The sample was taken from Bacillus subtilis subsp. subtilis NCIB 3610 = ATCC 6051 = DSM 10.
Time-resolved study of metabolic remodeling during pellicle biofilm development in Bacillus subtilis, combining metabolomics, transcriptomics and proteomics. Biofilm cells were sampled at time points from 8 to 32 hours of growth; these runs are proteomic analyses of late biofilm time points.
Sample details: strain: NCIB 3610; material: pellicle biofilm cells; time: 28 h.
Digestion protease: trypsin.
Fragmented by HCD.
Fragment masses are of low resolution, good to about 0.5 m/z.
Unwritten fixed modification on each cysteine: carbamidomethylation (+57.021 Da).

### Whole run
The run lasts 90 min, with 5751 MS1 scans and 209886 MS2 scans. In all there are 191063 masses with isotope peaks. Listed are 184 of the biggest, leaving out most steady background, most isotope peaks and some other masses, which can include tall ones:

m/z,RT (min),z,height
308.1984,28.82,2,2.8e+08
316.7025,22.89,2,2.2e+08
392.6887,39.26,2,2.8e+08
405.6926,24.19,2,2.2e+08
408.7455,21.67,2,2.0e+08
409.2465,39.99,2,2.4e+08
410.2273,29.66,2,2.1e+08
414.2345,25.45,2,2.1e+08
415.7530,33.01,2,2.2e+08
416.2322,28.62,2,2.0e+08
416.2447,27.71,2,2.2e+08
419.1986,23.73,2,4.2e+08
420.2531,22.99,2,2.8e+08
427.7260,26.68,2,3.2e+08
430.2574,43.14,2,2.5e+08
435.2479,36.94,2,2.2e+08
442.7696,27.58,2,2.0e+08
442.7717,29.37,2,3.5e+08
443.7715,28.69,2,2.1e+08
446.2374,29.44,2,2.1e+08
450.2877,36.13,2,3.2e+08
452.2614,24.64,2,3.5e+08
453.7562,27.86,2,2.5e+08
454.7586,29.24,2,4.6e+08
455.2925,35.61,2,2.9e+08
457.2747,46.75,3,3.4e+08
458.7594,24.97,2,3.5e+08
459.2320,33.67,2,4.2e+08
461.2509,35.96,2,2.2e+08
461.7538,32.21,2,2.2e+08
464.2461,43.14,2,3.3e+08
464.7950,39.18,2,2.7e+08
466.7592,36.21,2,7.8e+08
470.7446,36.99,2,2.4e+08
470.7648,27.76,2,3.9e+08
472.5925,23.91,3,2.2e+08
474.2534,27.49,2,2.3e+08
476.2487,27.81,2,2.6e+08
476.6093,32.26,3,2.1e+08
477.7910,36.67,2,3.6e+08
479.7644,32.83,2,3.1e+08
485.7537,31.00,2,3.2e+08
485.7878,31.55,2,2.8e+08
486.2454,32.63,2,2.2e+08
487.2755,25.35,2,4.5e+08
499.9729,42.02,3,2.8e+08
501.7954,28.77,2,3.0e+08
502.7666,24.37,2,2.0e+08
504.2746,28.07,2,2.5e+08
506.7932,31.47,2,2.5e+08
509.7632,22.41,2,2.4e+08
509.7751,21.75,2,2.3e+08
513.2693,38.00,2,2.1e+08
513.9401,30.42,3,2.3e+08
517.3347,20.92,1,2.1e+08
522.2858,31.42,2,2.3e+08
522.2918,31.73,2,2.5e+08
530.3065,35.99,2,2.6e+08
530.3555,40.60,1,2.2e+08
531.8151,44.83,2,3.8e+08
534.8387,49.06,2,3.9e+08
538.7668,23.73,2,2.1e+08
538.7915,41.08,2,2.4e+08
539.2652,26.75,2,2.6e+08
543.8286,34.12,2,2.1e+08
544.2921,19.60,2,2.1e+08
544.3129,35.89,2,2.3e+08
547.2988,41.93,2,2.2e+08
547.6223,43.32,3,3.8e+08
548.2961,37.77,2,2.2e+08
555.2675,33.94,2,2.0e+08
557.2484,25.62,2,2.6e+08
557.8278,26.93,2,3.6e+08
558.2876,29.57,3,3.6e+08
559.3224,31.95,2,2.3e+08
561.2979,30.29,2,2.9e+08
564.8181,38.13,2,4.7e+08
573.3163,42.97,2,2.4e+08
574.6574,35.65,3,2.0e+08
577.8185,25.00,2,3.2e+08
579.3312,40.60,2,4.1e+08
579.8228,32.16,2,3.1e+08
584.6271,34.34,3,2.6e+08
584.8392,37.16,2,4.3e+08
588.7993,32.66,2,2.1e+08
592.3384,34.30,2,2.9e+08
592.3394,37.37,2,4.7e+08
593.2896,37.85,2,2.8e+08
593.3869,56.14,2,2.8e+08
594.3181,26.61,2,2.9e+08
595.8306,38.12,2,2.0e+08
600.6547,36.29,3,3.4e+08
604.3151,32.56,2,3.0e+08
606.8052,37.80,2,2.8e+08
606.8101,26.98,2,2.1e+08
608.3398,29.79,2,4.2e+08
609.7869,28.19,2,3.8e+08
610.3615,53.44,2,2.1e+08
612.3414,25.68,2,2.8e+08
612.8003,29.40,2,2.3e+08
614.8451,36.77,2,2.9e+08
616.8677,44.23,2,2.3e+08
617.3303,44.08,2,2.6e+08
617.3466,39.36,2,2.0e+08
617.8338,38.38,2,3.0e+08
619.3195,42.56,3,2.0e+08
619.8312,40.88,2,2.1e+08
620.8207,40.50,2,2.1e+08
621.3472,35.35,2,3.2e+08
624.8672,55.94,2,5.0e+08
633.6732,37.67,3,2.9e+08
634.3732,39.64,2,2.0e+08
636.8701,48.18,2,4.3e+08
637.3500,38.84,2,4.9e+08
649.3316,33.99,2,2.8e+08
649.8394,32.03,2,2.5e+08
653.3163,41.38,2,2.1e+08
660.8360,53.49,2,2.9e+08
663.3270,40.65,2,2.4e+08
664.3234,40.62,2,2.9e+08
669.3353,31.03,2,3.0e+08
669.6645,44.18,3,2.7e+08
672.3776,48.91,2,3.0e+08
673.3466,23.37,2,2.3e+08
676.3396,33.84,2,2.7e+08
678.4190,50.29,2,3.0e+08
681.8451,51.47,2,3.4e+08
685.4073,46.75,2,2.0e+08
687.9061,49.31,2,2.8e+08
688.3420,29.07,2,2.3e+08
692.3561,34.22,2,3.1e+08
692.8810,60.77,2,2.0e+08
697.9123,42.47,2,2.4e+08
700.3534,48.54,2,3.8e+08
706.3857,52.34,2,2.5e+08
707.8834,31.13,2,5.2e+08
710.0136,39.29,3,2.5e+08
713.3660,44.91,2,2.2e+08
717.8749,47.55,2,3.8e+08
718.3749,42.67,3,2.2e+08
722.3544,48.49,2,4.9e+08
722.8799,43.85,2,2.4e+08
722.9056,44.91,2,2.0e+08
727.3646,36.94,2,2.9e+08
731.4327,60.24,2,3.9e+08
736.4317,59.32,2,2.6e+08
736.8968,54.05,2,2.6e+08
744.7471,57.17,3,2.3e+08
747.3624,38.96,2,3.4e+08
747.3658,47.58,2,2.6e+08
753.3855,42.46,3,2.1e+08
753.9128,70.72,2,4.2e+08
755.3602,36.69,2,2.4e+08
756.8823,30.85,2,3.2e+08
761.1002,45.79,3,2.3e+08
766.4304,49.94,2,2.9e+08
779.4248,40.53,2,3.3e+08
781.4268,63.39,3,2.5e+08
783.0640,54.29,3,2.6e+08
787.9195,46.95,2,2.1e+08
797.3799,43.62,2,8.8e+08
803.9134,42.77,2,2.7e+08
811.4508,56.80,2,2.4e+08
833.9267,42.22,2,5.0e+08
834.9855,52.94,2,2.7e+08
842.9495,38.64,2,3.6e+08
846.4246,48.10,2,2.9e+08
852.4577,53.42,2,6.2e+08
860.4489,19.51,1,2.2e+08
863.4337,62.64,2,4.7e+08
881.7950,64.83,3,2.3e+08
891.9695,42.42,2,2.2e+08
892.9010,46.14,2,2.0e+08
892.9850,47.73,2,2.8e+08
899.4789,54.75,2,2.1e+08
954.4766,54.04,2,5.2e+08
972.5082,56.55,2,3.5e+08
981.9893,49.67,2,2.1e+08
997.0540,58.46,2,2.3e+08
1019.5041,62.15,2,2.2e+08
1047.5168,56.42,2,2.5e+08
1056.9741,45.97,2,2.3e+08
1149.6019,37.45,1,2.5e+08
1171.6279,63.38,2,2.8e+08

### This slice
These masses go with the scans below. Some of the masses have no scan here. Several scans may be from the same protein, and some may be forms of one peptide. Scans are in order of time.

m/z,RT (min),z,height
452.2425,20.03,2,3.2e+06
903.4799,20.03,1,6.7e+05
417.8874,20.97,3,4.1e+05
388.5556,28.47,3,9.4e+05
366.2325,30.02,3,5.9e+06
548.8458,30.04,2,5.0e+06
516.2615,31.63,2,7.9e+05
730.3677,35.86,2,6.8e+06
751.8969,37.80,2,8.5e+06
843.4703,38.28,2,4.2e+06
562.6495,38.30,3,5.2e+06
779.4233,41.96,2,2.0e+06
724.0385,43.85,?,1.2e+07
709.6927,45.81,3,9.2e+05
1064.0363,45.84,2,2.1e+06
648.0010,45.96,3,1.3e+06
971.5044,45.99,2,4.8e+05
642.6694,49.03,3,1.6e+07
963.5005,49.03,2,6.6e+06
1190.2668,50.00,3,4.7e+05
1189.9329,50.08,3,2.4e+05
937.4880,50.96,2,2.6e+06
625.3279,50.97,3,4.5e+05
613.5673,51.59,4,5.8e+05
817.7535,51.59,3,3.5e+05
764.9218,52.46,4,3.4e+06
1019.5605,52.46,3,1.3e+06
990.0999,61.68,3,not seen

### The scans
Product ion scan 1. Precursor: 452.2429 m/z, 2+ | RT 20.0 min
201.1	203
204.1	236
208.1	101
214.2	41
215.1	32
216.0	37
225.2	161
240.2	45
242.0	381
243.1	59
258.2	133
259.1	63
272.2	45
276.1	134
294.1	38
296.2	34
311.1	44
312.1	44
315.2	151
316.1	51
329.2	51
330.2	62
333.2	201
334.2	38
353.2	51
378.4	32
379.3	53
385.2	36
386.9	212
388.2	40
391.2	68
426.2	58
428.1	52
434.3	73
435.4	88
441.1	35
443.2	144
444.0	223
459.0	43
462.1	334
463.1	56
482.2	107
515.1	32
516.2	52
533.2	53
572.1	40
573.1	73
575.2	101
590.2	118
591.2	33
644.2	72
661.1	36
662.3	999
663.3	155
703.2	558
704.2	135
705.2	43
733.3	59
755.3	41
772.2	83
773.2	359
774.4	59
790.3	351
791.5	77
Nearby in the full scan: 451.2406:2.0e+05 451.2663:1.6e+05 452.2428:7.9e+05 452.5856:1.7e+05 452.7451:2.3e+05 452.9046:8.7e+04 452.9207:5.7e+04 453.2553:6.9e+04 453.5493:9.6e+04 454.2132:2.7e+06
Likeliest peptide: IQSLEEGK
Reliability: 0.95
Assignments: 204.1 -> y2; 333.2 -> y3; 462.1 -> y4; 575.2 -> y5; 662.3 -> y6; 790.3 -> y7; 242.0 -> b2; 329.2 -> b3; 315.2 -> y3-18; 644.2 -> y6-18; 773.2 -> y7-17; 225.2 -> b2-17; 311.1 -> b3-18; 214.2 -> a2; 443.2 -> precursor-18^2+; 463.1 -> y4 isotope; 663.3 -> y6 isotope; 774.4 -> y7-17 isotope; 791.5 -> y7 isotope

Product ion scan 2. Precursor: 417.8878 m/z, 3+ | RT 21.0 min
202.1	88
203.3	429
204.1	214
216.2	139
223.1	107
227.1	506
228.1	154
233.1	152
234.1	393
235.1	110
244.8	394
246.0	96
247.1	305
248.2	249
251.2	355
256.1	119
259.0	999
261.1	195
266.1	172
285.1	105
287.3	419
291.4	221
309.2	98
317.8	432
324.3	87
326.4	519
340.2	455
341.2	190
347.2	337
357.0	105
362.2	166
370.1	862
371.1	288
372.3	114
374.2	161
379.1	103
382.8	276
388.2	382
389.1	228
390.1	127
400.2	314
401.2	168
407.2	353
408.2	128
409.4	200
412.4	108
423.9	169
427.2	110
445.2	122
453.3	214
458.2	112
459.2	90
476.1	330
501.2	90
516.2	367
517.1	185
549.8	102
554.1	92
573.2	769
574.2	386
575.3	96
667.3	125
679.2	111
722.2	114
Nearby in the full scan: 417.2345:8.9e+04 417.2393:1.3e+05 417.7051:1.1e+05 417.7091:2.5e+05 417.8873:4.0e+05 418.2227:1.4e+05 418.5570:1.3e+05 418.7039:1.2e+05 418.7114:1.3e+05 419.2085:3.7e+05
Likeliest peptide: HLHQYPELSK
Reliability: 0.99
Assignments: 234.1 -> y2; 347.2 -> y3; 476.1 -> y4; 573.2 -> y5; 287.3 -> y5^2+; 251.2 -> b2; 388.2 -> b3; 516.2 -> b4; 679.2 -> b5; 340.2 -> b5^2+; 453.3 -> b7^2+; 458.2 -> y4-18; 233.1 -> b2-18; 223.1 -> a2; 574.2 -> y5 isotope

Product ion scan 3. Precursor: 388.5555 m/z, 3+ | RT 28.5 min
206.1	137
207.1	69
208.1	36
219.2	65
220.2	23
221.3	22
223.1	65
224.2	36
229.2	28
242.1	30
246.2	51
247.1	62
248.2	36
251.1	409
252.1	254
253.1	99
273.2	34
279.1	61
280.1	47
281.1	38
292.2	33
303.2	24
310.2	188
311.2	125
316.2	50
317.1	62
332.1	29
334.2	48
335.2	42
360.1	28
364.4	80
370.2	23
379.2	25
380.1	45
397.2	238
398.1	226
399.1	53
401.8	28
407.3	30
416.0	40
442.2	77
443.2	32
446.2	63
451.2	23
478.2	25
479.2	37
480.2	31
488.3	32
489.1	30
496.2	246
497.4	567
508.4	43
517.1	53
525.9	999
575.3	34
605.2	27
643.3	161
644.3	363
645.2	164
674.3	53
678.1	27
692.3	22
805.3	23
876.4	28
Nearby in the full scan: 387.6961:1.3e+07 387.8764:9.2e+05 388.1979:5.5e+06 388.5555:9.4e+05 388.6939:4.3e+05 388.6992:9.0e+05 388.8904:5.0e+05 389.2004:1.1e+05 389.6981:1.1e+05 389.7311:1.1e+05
Likeliest peptide: LGYRVESLAR
Reliability: 0.99
Assignments: 246.2 -> y2; 446.2 -> y4; 575.3 -> y5; 674.3 -> y6; 497.4 -> y8^2+; 525.9 -> y9^2+; 334.2 -> b3; 805.3 -> b7; 316.2 -> b3-18

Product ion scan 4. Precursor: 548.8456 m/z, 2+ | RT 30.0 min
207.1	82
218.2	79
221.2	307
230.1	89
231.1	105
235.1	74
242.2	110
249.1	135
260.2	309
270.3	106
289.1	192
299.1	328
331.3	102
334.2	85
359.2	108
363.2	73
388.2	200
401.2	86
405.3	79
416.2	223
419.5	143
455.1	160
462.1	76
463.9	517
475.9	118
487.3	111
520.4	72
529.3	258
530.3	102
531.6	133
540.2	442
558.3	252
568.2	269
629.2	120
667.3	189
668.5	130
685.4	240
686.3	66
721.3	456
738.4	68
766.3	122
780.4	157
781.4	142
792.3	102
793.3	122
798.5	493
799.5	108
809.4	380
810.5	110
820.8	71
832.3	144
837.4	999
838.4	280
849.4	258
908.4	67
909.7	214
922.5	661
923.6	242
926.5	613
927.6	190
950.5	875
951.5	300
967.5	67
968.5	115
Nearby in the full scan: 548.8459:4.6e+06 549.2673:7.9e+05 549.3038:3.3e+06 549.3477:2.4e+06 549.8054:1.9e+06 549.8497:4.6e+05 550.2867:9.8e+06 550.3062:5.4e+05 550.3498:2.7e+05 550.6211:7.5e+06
Likeliest peptide: GIQIRPTALK
Reliability: 0.99
Assignments: 260.2 -> y2; 331.3 -> y3; 529.3 -> y5; 685.4 -> y6; 798.5 -> y7; 926.5 -> y8; 463.9 -> y8^2+; 520.4 -> y9^2+; 299.1 -> b3; 568.2 -> b5; 766.3 -> b7; 837.4 -> b8; 950.5 -> b9; 475.9 -> b9^2+; 242.2 -> y2-18; 908.4 -> y8-18; 738.4 -> a7; 530.3 -> y5 isotope; 686.3 -> y6 isotope; 799.5 -> y7 isotope; 838.4 -> b8 isotope; 927.6 -> y8 isotope; 951.5 -> b9 isotope

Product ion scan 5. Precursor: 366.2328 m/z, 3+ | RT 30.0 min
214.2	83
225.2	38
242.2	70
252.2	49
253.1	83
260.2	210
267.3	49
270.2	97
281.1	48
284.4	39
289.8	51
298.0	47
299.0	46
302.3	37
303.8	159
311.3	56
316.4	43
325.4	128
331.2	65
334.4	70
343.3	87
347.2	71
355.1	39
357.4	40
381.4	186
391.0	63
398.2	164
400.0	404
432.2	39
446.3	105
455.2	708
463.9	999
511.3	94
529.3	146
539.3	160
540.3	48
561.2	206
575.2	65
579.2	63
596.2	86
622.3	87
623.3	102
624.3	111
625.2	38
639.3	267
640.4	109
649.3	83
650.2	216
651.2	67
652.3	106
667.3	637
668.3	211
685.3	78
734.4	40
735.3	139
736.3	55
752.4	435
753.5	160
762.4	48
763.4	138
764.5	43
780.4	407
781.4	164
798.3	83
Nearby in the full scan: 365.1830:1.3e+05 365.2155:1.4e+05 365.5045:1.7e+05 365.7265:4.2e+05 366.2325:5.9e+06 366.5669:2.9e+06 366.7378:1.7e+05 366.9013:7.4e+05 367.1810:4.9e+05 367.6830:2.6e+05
The same neutral mass as scan 4, at another charge and at about the same time. Shared peaks include scan 4's y2, y3, y5, y6, y7 and y8^2+.
Likeliest peptide: GIQIRPTALK
Reliability: 0.99
Assignments: 260.2 -> y2; 331.2 -> y3; 432.2 -> y4; 529.3 -> y5; 685.3 -> y6; 343.3 -> y6^2+; 798.3 -> y7; 400.0 -> y7^2+; 463.9 -> y8^2+; 242.2 -> y2-18

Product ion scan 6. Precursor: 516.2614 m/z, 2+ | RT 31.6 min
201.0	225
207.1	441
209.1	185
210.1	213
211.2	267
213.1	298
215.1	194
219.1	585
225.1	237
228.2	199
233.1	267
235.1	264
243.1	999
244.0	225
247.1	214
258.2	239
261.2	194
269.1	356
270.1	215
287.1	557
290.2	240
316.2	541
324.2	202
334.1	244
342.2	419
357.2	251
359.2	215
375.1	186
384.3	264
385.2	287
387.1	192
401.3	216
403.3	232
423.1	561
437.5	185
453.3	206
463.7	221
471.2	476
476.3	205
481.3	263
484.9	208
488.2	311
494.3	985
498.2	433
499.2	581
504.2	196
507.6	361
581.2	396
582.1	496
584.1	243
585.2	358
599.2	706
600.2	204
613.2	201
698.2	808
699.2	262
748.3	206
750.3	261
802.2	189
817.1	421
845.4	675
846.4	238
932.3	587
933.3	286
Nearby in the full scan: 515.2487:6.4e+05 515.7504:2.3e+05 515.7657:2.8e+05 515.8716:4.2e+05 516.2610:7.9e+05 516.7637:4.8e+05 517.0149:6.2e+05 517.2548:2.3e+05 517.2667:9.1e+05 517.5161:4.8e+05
Likeliest peptide: VSFVQEVHS
Reliability: 0.99
Assignments: 243.1 -> y2; 342.2 -> y3; 471.2 -> y4; 599.2 -> y5; 698.2 -> y6; 845.4 -> y7; 423.1 -> y7^2+; 932.3 -> y8; 334.1 -> b3; 225.1 -> y2-18; 316.2 -> b3-18; 507.6 -> precursor-18^2+; 600.2 -> y5 isotope; 699.2 -> y6 isotope; 846.4 -> y7 isotope; 933.3 -> y8 isotope

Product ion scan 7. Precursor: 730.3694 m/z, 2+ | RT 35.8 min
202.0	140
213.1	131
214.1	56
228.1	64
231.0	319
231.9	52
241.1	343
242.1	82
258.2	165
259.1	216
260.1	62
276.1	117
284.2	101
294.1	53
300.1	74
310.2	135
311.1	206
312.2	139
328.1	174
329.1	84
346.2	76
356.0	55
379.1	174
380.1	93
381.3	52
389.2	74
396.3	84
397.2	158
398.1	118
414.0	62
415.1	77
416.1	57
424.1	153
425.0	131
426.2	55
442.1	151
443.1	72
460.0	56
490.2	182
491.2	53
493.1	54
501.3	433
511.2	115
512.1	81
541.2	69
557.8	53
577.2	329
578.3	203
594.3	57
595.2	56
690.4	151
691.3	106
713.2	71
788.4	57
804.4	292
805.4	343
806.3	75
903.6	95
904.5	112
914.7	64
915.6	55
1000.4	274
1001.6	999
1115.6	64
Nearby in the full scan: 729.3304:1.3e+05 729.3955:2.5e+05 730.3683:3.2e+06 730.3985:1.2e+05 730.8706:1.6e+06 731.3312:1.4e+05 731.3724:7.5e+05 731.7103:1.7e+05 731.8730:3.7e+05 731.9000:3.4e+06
Likeliest peptide: EESNPVNLSTLEK
Reliability: 0.99
Assignments: 276.1 -> y2; 389.2 -> y3; 490.2 -> y4; 577.2 -> y5; 690.4 -> y6; 804.4 -> y7; 903.6 -> y8; 1000.4 -> y9; 501.3 -> y9^2+; 557.8 -> y10^2+; 460.0 -> b4; 241.1 -> b2-18; 328.1 -> b3-18; 442.1 -> b4-18; 231.0 -> a2; 259.1 -> b2 or y2-17; 491.2 -> y4 isotope

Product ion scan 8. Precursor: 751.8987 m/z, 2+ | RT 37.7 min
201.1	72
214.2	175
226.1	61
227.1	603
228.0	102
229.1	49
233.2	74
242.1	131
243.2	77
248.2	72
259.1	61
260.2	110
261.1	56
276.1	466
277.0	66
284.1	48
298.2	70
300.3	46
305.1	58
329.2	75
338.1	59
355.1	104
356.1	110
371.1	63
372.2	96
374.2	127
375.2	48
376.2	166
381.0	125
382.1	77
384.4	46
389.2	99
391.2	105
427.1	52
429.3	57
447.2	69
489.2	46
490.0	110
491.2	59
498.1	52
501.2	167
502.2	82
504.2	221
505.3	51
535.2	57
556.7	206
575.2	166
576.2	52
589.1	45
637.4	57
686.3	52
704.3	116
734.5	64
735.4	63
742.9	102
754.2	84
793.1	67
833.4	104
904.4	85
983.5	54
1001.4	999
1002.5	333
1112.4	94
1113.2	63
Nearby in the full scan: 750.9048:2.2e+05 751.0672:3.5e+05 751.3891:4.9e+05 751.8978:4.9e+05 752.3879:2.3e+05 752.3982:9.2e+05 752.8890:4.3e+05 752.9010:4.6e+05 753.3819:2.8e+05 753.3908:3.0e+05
Likeliest peptide: LLFQPAEEAGAGATK
Reliability: 0.99
Assignments: 248.2 -> y2; 376.2 -> y4; 447.2 -> y5; 504.2 -> y6; 575.2 -> y7; 704.3 -> y8; 833.4 -> y9; 904.4 -> y10; 1001.4 -> y11; 501.2 -> y11^2+; 227.1 -> b2; 374.2 -> b3; 429.3 -> y5-18; 983.5 -> y11-18; 1112.4 -> y12-17; 356.1 -> b3-18; 742.9 -> precursor-18^2+; 505.3 -> y6 isotope; 576.2 -> y7 isotope; 1002.5 -> y11 isotope; 1113.2 -> y12-17 isotope

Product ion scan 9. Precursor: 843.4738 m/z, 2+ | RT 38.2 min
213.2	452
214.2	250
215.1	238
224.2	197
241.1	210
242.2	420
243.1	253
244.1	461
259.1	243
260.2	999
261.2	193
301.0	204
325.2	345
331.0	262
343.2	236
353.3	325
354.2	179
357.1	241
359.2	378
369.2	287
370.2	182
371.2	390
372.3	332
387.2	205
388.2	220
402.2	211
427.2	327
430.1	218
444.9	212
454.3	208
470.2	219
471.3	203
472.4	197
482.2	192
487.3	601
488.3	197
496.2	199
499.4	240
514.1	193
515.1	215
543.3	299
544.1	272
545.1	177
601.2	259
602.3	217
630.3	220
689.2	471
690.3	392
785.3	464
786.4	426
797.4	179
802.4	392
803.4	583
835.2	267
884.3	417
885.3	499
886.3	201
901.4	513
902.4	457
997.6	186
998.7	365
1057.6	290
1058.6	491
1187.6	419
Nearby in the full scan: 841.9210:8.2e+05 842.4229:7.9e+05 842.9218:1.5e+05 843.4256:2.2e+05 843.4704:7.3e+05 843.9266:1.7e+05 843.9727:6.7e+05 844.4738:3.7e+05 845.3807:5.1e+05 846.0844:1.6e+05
Likeliest peptide: KIEEEGVVLSDQVLK
Reliability: 0.99
Assignments: 260.2 -> y2; 359.2 -> y3; 487.3 -> y4; 602.3 -> y5; 689.2 -> y6; 802.4 -> y7; 901.4 -> y8; 1057.6 -> y10; 242.2 -> b2; 371.2 -> b3; 785.3 -> b7; 884.3 -> b8; 997.6 -> b9; 499.4 -> b9^2+; 470.2 -> y4-17; 224.2 -> b2-18; 482.2 -> b4-18; 343.2 -> a3; 601.2 -> a5; 488.3 -> y4 isotope

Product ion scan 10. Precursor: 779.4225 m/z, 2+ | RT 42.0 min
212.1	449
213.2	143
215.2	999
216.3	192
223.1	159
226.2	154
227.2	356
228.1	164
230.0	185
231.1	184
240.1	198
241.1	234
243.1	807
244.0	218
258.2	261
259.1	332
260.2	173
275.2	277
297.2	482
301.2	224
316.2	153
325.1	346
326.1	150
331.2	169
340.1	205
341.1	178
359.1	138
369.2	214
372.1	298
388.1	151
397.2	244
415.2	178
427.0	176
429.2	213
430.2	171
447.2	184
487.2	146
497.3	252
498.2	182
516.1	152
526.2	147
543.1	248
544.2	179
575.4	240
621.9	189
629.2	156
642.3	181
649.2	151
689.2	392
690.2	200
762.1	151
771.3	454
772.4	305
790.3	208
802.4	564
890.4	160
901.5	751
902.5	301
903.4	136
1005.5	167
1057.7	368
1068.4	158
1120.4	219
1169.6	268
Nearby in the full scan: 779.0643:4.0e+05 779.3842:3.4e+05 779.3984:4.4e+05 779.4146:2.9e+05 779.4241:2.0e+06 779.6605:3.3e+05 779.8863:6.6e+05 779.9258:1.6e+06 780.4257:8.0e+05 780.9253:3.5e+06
Compared with scan 9, this peptide measures about 128.10 Da lighter. Recurring here: that scan's y3, y4, y6, y7, y8 and y10. Shifted by that mass: scan 9's b3 to 243.1 (b2 here).
Likeliest peptide: IEEEGVVLSDQVLK
Reliability: 0.99
Assignments: 359.1 -> y3; 487.2 -> y4; 689.2 -> y6; 802.4 -> y7; 901.5 -> y8; 1057.7 -> y10; 243.1 -> b2; 372.1 -> b3; 1169.6 -> y11-17; 215.2 -> a2; 629.2 -> a6; 771.3 -> precursor-17^2+; 690.2 -> y6 isotope; 902.5 -> y8 isotope

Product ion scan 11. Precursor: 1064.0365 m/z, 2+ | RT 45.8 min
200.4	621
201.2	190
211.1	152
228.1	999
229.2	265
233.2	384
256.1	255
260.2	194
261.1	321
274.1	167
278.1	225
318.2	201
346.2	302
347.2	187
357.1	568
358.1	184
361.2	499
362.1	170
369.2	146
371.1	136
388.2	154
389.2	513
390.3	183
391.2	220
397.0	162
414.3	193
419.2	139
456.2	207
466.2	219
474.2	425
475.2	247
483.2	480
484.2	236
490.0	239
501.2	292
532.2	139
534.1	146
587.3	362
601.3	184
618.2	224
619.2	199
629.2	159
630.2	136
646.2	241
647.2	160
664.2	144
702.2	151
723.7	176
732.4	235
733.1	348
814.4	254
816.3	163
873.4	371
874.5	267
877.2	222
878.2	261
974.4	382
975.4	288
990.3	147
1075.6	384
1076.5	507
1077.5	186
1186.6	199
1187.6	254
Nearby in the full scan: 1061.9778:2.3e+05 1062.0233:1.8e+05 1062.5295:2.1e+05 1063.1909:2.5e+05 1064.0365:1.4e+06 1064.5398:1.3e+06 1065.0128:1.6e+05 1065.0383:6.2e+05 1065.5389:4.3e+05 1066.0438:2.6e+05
Likeliest peptide: NIEGSYPYQTTGNDILTLK
Reliability: 0.99
Assignments: 260.2 -> y2; 361.2 -> y3; 474.2 -> y4; 587.3 -> y5; 702.2 -> y6; 816.3 -> y7; 873.4 -> y8; 974.4 -> y9; 1075.6 -> y10; 732.4 -> y13^2+; 228.1 -> b2; 357.1 -> b3; 414.3 -> b4; 501.2 -> b5; 664.2 -> b6; 456.2 -> y4-18; 1186.6 -> y11-17; 211.1 -> b2-17; 397.0 -> b4-17; 483.2 -> b5-18; 646.2 -> b6-18; 358.1 -> b3 isotope; 362.1 -> y3 isotope; 874.5 -> y8 isotope; 975.4 -> y9 isotope

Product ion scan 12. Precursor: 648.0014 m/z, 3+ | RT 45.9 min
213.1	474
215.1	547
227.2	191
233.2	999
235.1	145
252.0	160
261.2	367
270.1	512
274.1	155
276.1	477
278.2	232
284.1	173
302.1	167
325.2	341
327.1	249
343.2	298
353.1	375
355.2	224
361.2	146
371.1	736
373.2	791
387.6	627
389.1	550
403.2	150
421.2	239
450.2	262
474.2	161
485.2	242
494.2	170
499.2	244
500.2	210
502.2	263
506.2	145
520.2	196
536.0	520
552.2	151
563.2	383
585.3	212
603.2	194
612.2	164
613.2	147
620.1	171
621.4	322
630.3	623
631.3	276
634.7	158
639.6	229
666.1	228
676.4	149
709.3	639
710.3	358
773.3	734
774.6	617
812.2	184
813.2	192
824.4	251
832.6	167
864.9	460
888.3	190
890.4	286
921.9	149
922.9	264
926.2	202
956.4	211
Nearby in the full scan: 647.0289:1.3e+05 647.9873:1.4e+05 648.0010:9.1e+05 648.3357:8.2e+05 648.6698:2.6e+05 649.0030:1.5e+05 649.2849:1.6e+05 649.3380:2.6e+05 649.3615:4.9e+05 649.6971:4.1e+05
Likeliest peptide: VDSFLNHQIDPLLM[+15.9949]QR
Reliability: 0.99
Assignments: 450.2 -> y3; 563.2 -> y4; 773.3 -> y6; 888.3 -> y7; 864.9 -> y14^2+; 921.9 -> y15^2+; 215.1 -> b2; 302.1 -> b3; 813.2 -> b7; 585.3 -> b10^2+; 284.1 -> b3-18; 274.1 -> a3; 676.4 -> y5 or b6

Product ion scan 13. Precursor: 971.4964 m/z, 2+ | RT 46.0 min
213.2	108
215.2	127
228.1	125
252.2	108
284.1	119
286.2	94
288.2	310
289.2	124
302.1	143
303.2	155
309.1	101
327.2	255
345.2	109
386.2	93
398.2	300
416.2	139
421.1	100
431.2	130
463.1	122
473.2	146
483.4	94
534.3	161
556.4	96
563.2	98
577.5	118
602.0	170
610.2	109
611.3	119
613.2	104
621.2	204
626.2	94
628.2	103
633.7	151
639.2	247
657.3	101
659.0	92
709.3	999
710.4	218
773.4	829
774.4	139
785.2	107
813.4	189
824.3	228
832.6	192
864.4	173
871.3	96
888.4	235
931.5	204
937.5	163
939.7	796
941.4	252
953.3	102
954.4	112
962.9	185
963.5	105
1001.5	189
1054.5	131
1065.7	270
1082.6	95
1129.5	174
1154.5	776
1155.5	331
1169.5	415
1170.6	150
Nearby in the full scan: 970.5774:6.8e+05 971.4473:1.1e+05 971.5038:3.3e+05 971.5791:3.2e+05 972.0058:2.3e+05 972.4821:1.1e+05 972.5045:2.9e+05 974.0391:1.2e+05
Same neutral mass as scan 12, at another charge and at about the same time. Recurring here: scan 12's b2, b3, b7, y4, y6, y7 and y14^2+.
Likeliest peptide: VDSFLNHQIDPLLM[+15.9949]QR
Reliability: 0.99
Assignments: 303.2 -> y2; 563.2 -> y4; 773.4 -> y6; 888.4 -> y7; 1001.5 -> y8; 1129.5 -> y9; 864.4 -> y14^2+; 215.2 -> b2; 302.1 -> b3; 813.4 -> b7; 941.4 -> b8; 1054.5 -> b9; 1169.5 -> b10; 284.1 -> b3-18; 431.2 -> b4-18; 421.1 -> a4; 534.3 -> a5; 774.4 -> y6 isotope; 1170.6 -> b10 isotope

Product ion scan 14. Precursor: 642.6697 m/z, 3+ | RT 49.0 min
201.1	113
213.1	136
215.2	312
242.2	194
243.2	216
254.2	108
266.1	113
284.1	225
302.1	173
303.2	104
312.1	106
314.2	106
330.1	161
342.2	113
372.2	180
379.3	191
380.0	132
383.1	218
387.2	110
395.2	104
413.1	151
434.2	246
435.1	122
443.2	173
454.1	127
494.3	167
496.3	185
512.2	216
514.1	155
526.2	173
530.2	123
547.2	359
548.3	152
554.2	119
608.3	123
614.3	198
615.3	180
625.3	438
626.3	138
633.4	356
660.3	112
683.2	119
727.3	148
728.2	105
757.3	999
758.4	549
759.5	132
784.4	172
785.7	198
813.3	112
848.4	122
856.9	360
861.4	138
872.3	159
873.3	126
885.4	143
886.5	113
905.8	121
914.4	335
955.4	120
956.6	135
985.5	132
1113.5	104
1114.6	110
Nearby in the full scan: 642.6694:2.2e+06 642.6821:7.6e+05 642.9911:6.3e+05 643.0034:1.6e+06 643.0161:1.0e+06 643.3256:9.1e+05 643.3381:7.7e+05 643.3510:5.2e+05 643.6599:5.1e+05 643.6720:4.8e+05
Against scan 13, the neutral mass is about 15.99 Da lighter. Shared peaks include that scan's b2 and b3. Shifted by that mass: that scan's y4 to 547.2, y6 to 757.3, y7 to 872.3, y8 to 985.5, y9 to 1113.5.
Likeliest peptide: VDSFLNHQIDPLLMQR
Reliability: 0.99
Assignments: 434.2 -> y3; 547.2 -> y4; 660.3 -> y5; 757.3 -> y6; 379.3 -> y6^2+; 872.3 -> y7; 985.5 -> y8; 1113.5 -> y9; 683.2 -> y11^2+; 856.9 -> y14^2+; 914.4 -> y15^2+; 215.2 -> b2; 302.1 -> b3; 530.2 -> y4-17; 284.1 -> b3-18; 813.3 -> b7 or y13^2+; 548.3 -> y4 isotope; 758.4 -> y6 isotope

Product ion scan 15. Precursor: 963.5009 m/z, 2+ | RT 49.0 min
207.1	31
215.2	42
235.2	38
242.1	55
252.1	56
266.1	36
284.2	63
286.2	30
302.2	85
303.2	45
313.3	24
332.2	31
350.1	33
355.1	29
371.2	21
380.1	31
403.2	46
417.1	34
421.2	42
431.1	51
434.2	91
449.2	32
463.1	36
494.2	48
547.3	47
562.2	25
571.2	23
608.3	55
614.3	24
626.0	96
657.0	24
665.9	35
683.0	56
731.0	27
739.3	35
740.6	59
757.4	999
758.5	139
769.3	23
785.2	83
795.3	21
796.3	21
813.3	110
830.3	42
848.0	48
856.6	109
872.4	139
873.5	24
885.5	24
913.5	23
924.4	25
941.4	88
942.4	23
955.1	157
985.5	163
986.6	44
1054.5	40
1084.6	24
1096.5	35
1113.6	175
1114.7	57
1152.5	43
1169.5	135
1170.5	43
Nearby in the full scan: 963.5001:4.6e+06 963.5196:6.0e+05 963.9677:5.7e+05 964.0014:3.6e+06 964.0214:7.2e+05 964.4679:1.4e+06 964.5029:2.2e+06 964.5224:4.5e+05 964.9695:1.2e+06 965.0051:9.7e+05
The same neutral mass as scan 14, at another charge and at about the same time. The peaks in common include scan 14's b3, y3, y4, y6, y7, y8, y9 and y14^2+.
Likeliest peptide: VDSFLNHQIDPLLMQR
Reliability: 0.99
Assignments: 303.2 -> y2; 434.2 -> y3; 547.3 -> y4; 757.4 -> y6; 872.4 -> y7; 985.5 -> y8; 1113.6 -> y9; 626.0 -> y10^2+; 856.6 -> y14^2+; 215.2 -> b2; 302.2 -> b3; 449.2 -> b4; 562.2 -> b5; 813.3 -> b7; 941.4 -> b8; 1054.5 -> b9; 1169.5 -> b10; 417.1 -> y3-17; 1096.5 -> y9-17; 284.2 -> b3-18; 431.1 -> b4-18; 795.3 -> b7-18; 796.3 -> b7-17; 924.4 -> b8-17; 1152.5 -> b10-17; 421.2 -> a4; 758.5 -> y6 isotope; 873.5 -> y7 isotope; 942.4 -> b8 isotope; 986.6 -> y8 isotope; 1114.7 -> y9 isotope; 1170.5 -> b10 isotope

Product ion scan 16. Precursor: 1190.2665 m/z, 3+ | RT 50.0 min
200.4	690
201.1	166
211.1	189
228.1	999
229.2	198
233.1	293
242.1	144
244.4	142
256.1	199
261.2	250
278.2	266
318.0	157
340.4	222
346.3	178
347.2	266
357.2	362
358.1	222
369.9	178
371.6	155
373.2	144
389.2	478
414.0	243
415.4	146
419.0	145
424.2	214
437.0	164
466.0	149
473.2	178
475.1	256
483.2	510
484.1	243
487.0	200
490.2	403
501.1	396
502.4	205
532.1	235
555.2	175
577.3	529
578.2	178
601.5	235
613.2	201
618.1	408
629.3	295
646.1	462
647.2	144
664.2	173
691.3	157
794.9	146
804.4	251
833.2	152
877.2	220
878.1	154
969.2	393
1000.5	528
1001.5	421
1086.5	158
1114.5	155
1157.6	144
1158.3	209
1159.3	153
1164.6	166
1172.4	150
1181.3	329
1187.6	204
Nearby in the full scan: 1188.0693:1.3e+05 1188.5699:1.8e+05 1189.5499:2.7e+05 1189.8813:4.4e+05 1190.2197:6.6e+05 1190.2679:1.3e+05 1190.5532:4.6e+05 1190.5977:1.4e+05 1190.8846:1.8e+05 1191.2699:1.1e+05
Likeliest peptide: NIEGSYPYQTTGNDILTLKEESNPVNLSTLEK with an M+1 precursor
Reliability: 0.85
Alternative assignments: other - 0.15
Assignments: 389.2 -> y3; 490.2 -> y4; 577.3 -> y5; 804.4 -> y7; 1000.5 -> y9; 1114.5 -> y10; 1157.6 -> y21^2+; 228.1 -> b2; 357.2 -> b3; 501.1 -> b5; 664.2 -> b6; 211.1 -> b2-17; 483.2 -> b5-18; 473.2 -> y4-17 or a5; 601.5 -> y11^2+ or y16^3+; 578.2 -> y5 isotope; 1001.5 -> y9 isotope

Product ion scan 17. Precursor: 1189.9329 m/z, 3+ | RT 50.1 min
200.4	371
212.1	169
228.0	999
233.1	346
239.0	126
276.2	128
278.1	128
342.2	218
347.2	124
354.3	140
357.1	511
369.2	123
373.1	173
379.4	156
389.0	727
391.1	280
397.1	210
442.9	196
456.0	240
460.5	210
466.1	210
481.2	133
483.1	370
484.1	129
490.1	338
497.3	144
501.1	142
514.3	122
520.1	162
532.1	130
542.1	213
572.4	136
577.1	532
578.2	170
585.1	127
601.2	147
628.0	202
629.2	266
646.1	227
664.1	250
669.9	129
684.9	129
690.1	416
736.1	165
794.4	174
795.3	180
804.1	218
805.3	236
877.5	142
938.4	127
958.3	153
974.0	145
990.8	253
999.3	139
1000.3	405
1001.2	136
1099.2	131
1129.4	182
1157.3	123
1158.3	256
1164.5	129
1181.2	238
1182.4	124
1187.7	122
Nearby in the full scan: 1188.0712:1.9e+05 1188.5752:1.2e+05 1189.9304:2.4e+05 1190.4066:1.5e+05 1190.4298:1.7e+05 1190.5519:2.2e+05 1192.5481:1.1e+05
Relative to scan 11, this peptide measures about 1440.72 Da heavier. Recurring here: that scan's b2, b3, b5 and b6.
Likeliest peptide: NIEGSYPYQTTGNDILTLKEESNPVNLSTLEK
Reliability: 0.99
Assignments: 389.0 -> y3; 490.1 -> y4; 577.1 -> y5; 690.1 -> y6; 804.1 -> y7; 1000.3 -> y9; 794.4 -> y14^2+; 958.3 -> y17^2+; 1129.4 -> y20^2+; 1157.3 -> y21^2+; 228.0 -> b2; 357.1 -> b3; 501.1 -> b5; 664.1 -> b6; 990.8 -> b18^2+; 483.1 -> b5-18; 646.1 -> b6-18; 601.2 -> y11^2+ or y16^3+; 484.1 -> b5-18 isotope; 578.2 -> y5 isotope; 1001.2 -> y9 isotope

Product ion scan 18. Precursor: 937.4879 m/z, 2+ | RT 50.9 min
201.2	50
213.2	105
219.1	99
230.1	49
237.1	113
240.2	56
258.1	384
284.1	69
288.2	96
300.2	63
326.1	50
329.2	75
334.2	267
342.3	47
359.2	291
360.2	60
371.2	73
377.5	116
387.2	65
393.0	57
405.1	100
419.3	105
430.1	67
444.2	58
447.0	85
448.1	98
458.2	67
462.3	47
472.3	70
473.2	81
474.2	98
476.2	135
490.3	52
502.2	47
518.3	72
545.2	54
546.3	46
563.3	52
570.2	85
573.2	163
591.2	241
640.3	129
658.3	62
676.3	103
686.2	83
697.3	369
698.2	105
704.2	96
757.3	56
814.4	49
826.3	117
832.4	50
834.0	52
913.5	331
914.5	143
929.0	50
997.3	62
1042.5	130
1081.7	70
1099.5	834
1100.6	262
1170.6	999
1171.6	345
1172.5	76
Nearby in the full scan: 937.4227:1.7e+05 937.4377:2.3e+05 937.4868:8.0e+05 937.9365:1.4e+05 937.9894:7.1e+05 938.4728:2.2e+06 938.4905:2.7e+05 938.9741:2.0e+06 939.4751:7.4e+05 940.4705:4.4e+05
Likeliest peptide: TGVFADIAGESEGPAIALR
Reliability: 0.99
Assignments: 288.2 -> y2; 359.2 -> y3; 472.3 -> y4; 640.3 -> y6; 697.3 -> y7; 826.3 -> y8; 913.5 -> y9; 1042.5 -> y10; 1099.5 -> y11; 1170.6 -> y12; 258.1 -> b3; 405.1 -> b4; 476.2 -> b5; 591.2 -> b6; 704.2 -> b7; 832.4 -> b9; 240.2 -> b3-18; 387.2 -> b4-18; 458.2 -> b5-18; 573.2 -> b6-18; 686.2 -> b7-18; 757.3 -> b8-18; 814.4 -> b9-18; 230.1 -> a3; 563.3 -> a6; 676.3 -> a7; 448.1 -> a5 or y9-18^2+; 360.2 -> y3 isotope; 698.2 -> y7 isotope; 914.5 -> y9 isotope; 1100.6 -> y11 isotope; 1171.6 -> y12 isotope

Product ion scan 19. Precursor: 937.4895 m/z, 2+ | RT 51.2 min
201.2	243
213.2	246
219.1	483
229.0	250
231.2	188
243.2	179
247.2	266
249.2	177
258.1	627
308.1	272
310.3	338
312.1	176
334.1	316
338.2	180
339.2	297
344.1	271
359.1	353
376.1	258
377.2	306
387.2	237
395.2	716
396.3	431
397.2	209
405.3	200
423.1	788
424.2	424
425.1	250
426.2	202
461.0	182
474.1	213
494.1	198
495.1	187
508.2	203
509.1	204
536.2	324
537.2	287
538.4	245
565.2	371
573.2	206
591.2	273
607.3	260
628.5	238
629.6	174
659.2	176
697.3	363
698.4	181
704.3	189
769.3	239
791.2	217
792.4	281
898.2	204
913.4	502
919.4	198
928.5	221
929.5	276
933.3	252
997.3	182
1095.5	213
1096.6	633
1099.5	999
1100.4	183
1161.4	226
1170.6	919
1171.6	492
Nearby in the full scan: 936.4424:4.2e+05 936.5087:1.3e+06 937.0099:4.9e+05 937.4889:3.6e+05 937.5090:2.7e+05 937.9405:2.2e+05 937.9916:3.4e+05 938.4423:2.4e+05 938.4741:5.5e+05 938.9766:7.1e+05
The same precursor as scan 18 and at about the same time. Recurring here: scan 18's b3, b6, b7, y3, y7, y9, y11 and y12.
Likeliest peptide: TGVFADIAGESEGPAIALR
Reliability: 0.90
Assignments: 359.1 -> y3; 697.3 -> y7; 913.4 -> y9; 1099.5 -> y11; 1170.6 -> y12; 258.1 -> b3; 591.2 -> b6; 704.3 -> b7; 573.2 -> b6-18; 377.2 -> a4; 928.5 -> precursor-18^2+; 698.4 -> y7 isotope; 1100.4 -> y11 isotope; 1171.6 -> y12 isotope

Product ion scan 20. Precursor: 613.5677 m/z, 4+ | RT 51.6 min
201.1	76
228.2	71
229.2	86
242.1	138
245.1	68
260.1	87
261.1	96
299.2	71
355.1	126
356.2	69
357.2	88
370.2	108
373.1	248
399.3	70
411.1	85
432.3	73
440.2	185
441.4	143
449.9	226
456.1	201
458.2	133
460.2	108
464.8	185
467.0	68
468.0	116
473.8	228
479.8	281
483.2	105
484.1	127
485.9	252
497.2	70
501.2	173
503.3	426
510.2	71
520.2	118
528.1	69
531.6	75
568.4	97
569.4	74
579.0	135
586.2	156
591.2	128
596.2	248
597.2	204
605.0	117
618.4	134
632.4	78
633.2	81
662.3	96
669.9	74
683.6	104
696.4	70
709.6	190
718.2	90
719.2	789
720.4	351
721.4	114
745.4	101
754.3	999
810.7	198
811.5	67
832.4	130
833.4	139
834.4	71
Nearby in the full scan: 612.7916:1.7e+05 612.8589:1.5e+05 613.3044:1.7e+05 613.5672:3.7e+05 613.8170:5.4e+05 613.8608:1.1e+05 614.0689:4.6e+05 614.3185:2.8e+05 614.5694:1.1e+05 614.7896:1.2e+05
Likeliest peptide: GIMHACGHDFHTAALLGAAFLLK
Reliability: 0.99
Assignments: 260.1 -> y2; 373.1 -> y3; 520.2 -> y4; 591.2 -> y5; 662.3 -> y6; 719.2 -> y7; 832.4 -> y8; 510.2 -> b5; 669.9 -> b6; 632.4 -> b11^2+; 718.2 -> b13^2+; 503.3 -> b14^3+ or y4-17; 720.4 -> y7 isotope

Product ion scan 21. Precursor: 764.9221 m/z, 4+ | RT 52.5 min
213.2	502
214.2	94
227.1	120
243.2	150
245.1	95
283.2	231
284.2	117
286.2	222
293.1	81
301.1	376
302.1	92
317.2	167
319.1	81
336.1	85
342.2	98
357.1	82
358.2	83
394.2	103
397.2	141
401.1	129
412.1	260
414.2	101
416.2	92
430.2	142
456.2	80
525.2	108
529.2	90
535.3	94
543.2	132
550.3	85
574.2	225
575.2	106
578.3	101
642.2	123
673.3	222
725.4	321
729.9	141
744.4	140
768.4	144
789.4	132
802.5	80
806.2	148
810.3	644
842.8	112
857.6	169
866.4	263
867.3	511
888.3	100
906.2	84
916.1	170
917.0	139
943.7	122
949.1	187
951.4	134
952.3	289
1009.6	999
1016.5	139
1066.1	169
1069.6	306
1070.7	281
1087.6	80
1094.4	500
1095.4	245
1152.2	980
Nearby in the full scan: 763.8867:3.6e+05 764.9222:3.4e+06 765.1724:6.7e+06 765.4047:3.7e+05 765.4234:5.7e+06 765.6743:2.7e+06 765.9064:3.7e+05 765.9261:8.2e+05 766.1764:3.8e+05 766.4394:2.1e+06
Likeliest peptide: VIEDGQLDGIDAVIGLHNKPDIAVGTVGLK
Reliability: 0.99
Assignments: 317.2 -> y3; 416.2 -> y4; 574.2 -> y6; 744.4 -> y8; 857.6 -> y9; 1069.6 -> y11; 535.3 -> y11^2+; 725.4 -> y14^2+; 810.3 -> y16^2+; 916.1 -> y18^2+; 1009.6 -> y20^2+; 1066.1 -> y21^2+; 1094.4 -> y22^2+; 949.1 -> y28^3+; 213.2 -> b2; 342.2 -> b3; 578.3 -> y17^3+ or b11^2+; 673.3 -> y7 or y20^3+; 575.2 -> y6 isotope

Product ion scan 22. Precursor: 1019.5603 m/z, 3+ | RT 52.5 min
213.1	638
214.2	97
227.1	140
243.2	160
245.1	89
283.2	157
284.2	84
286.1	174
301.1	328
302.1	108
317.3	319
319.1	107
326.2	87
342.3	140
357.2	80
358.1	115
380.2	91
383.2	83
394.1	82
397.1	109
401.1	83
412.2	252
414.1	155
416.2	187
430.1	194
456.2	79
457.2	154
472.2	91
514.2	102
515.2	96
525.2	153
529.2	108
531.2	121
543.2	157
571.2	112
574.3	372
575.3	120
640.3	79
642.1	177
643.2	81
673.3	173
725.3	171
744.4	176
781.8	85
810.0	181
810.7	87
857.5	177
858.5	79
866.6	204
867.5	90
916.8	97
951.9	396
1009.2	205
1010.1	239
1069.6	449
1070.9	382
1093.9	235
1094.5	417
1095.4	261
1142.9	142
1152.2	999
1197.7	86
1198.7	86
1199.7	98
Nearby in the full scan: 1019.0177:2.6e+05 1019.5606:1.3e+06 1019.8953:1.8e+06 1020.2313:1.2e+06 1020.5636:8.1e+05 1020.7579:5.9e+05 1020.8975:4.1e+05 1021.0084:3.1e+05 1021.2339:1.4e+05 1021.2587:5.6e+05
The same neutral mass as scan 21, at another charge and at about the same time. Recurring here: that scan's y4, y6, y8, y9, y11, y16^2+, y20^2+ and y22^2+.
Likeliest peptide: VIEDGQLDGIDAVIGLHNKPDIAVGTVGLK
Reliability: 0.99
Assignments: 317.3 -> y3; 416.2 -> y4; 574.3 -> y6; 673.3 -> y7; 744.4 -> y8; 857.5 -> y9; 1069.6 -> y11; 1197.7 -> y12; 810.0 -> y16^2+; 866.6 -> y17^2+; 951.9 -> y19^2+; 1009.2 -> y20^2+; 1094.5 -> y22^2+; 213.1 -> b2; 342.3 -> b3; 457.2 -> b4; 514.2 -> b5; 575.3 -> y6 isotope; 858.5 -> y9 isotope

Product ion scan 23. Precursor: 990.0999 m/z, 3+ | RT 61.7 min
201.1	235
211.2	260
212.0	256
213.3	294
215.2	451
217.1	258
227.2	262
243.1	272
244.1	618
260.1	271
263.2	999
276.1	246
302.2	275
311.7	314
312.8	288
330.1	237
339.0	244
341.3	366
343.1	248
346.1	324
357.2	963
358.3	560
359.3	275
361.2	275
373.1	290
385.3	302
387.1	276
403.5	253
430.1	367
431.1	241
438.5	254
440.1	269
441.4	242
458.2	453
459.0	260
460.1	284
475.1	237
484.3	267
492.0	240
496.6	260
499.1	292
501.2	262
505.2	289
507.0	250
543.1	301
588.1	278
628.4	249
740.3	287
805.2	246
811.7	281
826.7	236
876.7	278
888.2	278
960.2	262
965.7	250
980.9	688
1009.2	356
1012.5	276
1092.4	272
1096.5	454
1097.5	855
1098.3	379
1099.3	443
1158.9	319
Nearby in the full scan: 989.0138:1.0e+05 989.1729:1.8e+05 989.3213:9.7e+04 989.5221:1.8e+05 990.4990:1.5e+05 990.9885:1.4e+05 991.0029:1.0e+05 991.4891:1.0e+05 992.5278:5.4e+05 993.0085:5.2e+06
Likeliest peptide: none found

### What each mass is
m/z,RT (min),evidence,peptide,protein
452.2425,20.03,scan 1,IQSLEEGK,xpt
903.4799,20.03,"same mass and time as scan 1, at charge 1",IQSLEEGK,xpt
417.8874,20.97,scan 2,HLHQYPELSK,sndA
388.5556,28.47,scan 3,LGYRVESLAR,xpt
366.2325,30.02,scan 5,GIQIRPTALK,sndA
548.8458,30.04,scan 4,GIQIRPTALK,sndA
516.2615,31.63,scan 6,VSFVQEVHS,xpt
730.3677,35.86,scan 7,EESNPVNLSTLEK,sndA
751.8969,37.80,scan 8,LLFQPAEEAGAGATK,sndA
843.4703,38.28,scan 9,KIEEEGVVLSDQVLK,xpt
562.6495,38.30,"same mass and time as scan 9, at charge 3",KIEEEGVVLSDQVLK,xpt
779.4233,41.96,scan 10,IEEEGVVLSDQVLK,xpt
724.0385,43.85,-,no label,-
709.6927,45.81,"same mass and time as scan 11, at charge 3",NIEGSYPYQTTGNDILTLK,sndA
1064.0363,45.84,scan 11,NIEGSYPYQTTGNDILTLK,sndA
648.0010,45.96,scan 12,VDSFLNHQIDPLLM[+15.9949]QR,xpt
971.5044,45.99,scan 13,VDSFLNHQIDPLLM[+15.9949]QR,xpt
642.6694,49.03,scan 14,VDSFLNHQIDPLLMQR,xpt
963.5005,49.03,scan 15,VDSFLNHQIDPLLMQR,xpt
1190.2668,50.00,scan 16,NIEGSYPYQTTGNDILTLKEESNPVNLSTLEK with an M+1 precursor,sndA
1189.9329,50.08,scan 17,NIEGSYPYQTTGNDILTLKEESNPVNLSTLEK,sndA
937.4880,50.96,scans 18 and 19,TGVFADIAGESEGPAIALR,sndA
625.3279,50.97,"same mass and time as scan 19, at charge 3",TGVFADIAGESEGPAIALR,sndA
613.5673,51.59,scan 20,GIMHACGHDFHTAALLGAAFLLK,sndA
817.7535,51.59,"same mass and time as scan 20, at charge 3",GIMHACGHDFHTAALLGAAFLLK,sndA
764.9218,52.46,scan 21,VIEDGQLDGIDAVIGLHNKPDIAVGTVGLK,sndA
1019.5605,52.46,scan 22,VIEDGQLDGIDAVIGLHNKPDIAVGTVGLK,sndA
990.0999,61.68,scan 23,no label,-

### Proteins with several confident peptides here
- Scans 1, 3, 6, 9, 10, 12, 13, 14 and 15: 6 peptides of Xanthine phosphoribosyltransferase (xpt, P42085). These scans cover residues 7-37 and 168-194 of its 194 residues.
- Scans 2, 4, 5, 7, 8, 11, 16, 17, 18, 19, 20, 21 and 22: 9 peptides of N-acetyl-L-cysteine deacetylase (sndA, O34980). These scans cover residues 8-39, 47-56, 73-101, 123-145 and 157-201 of its 416 residues.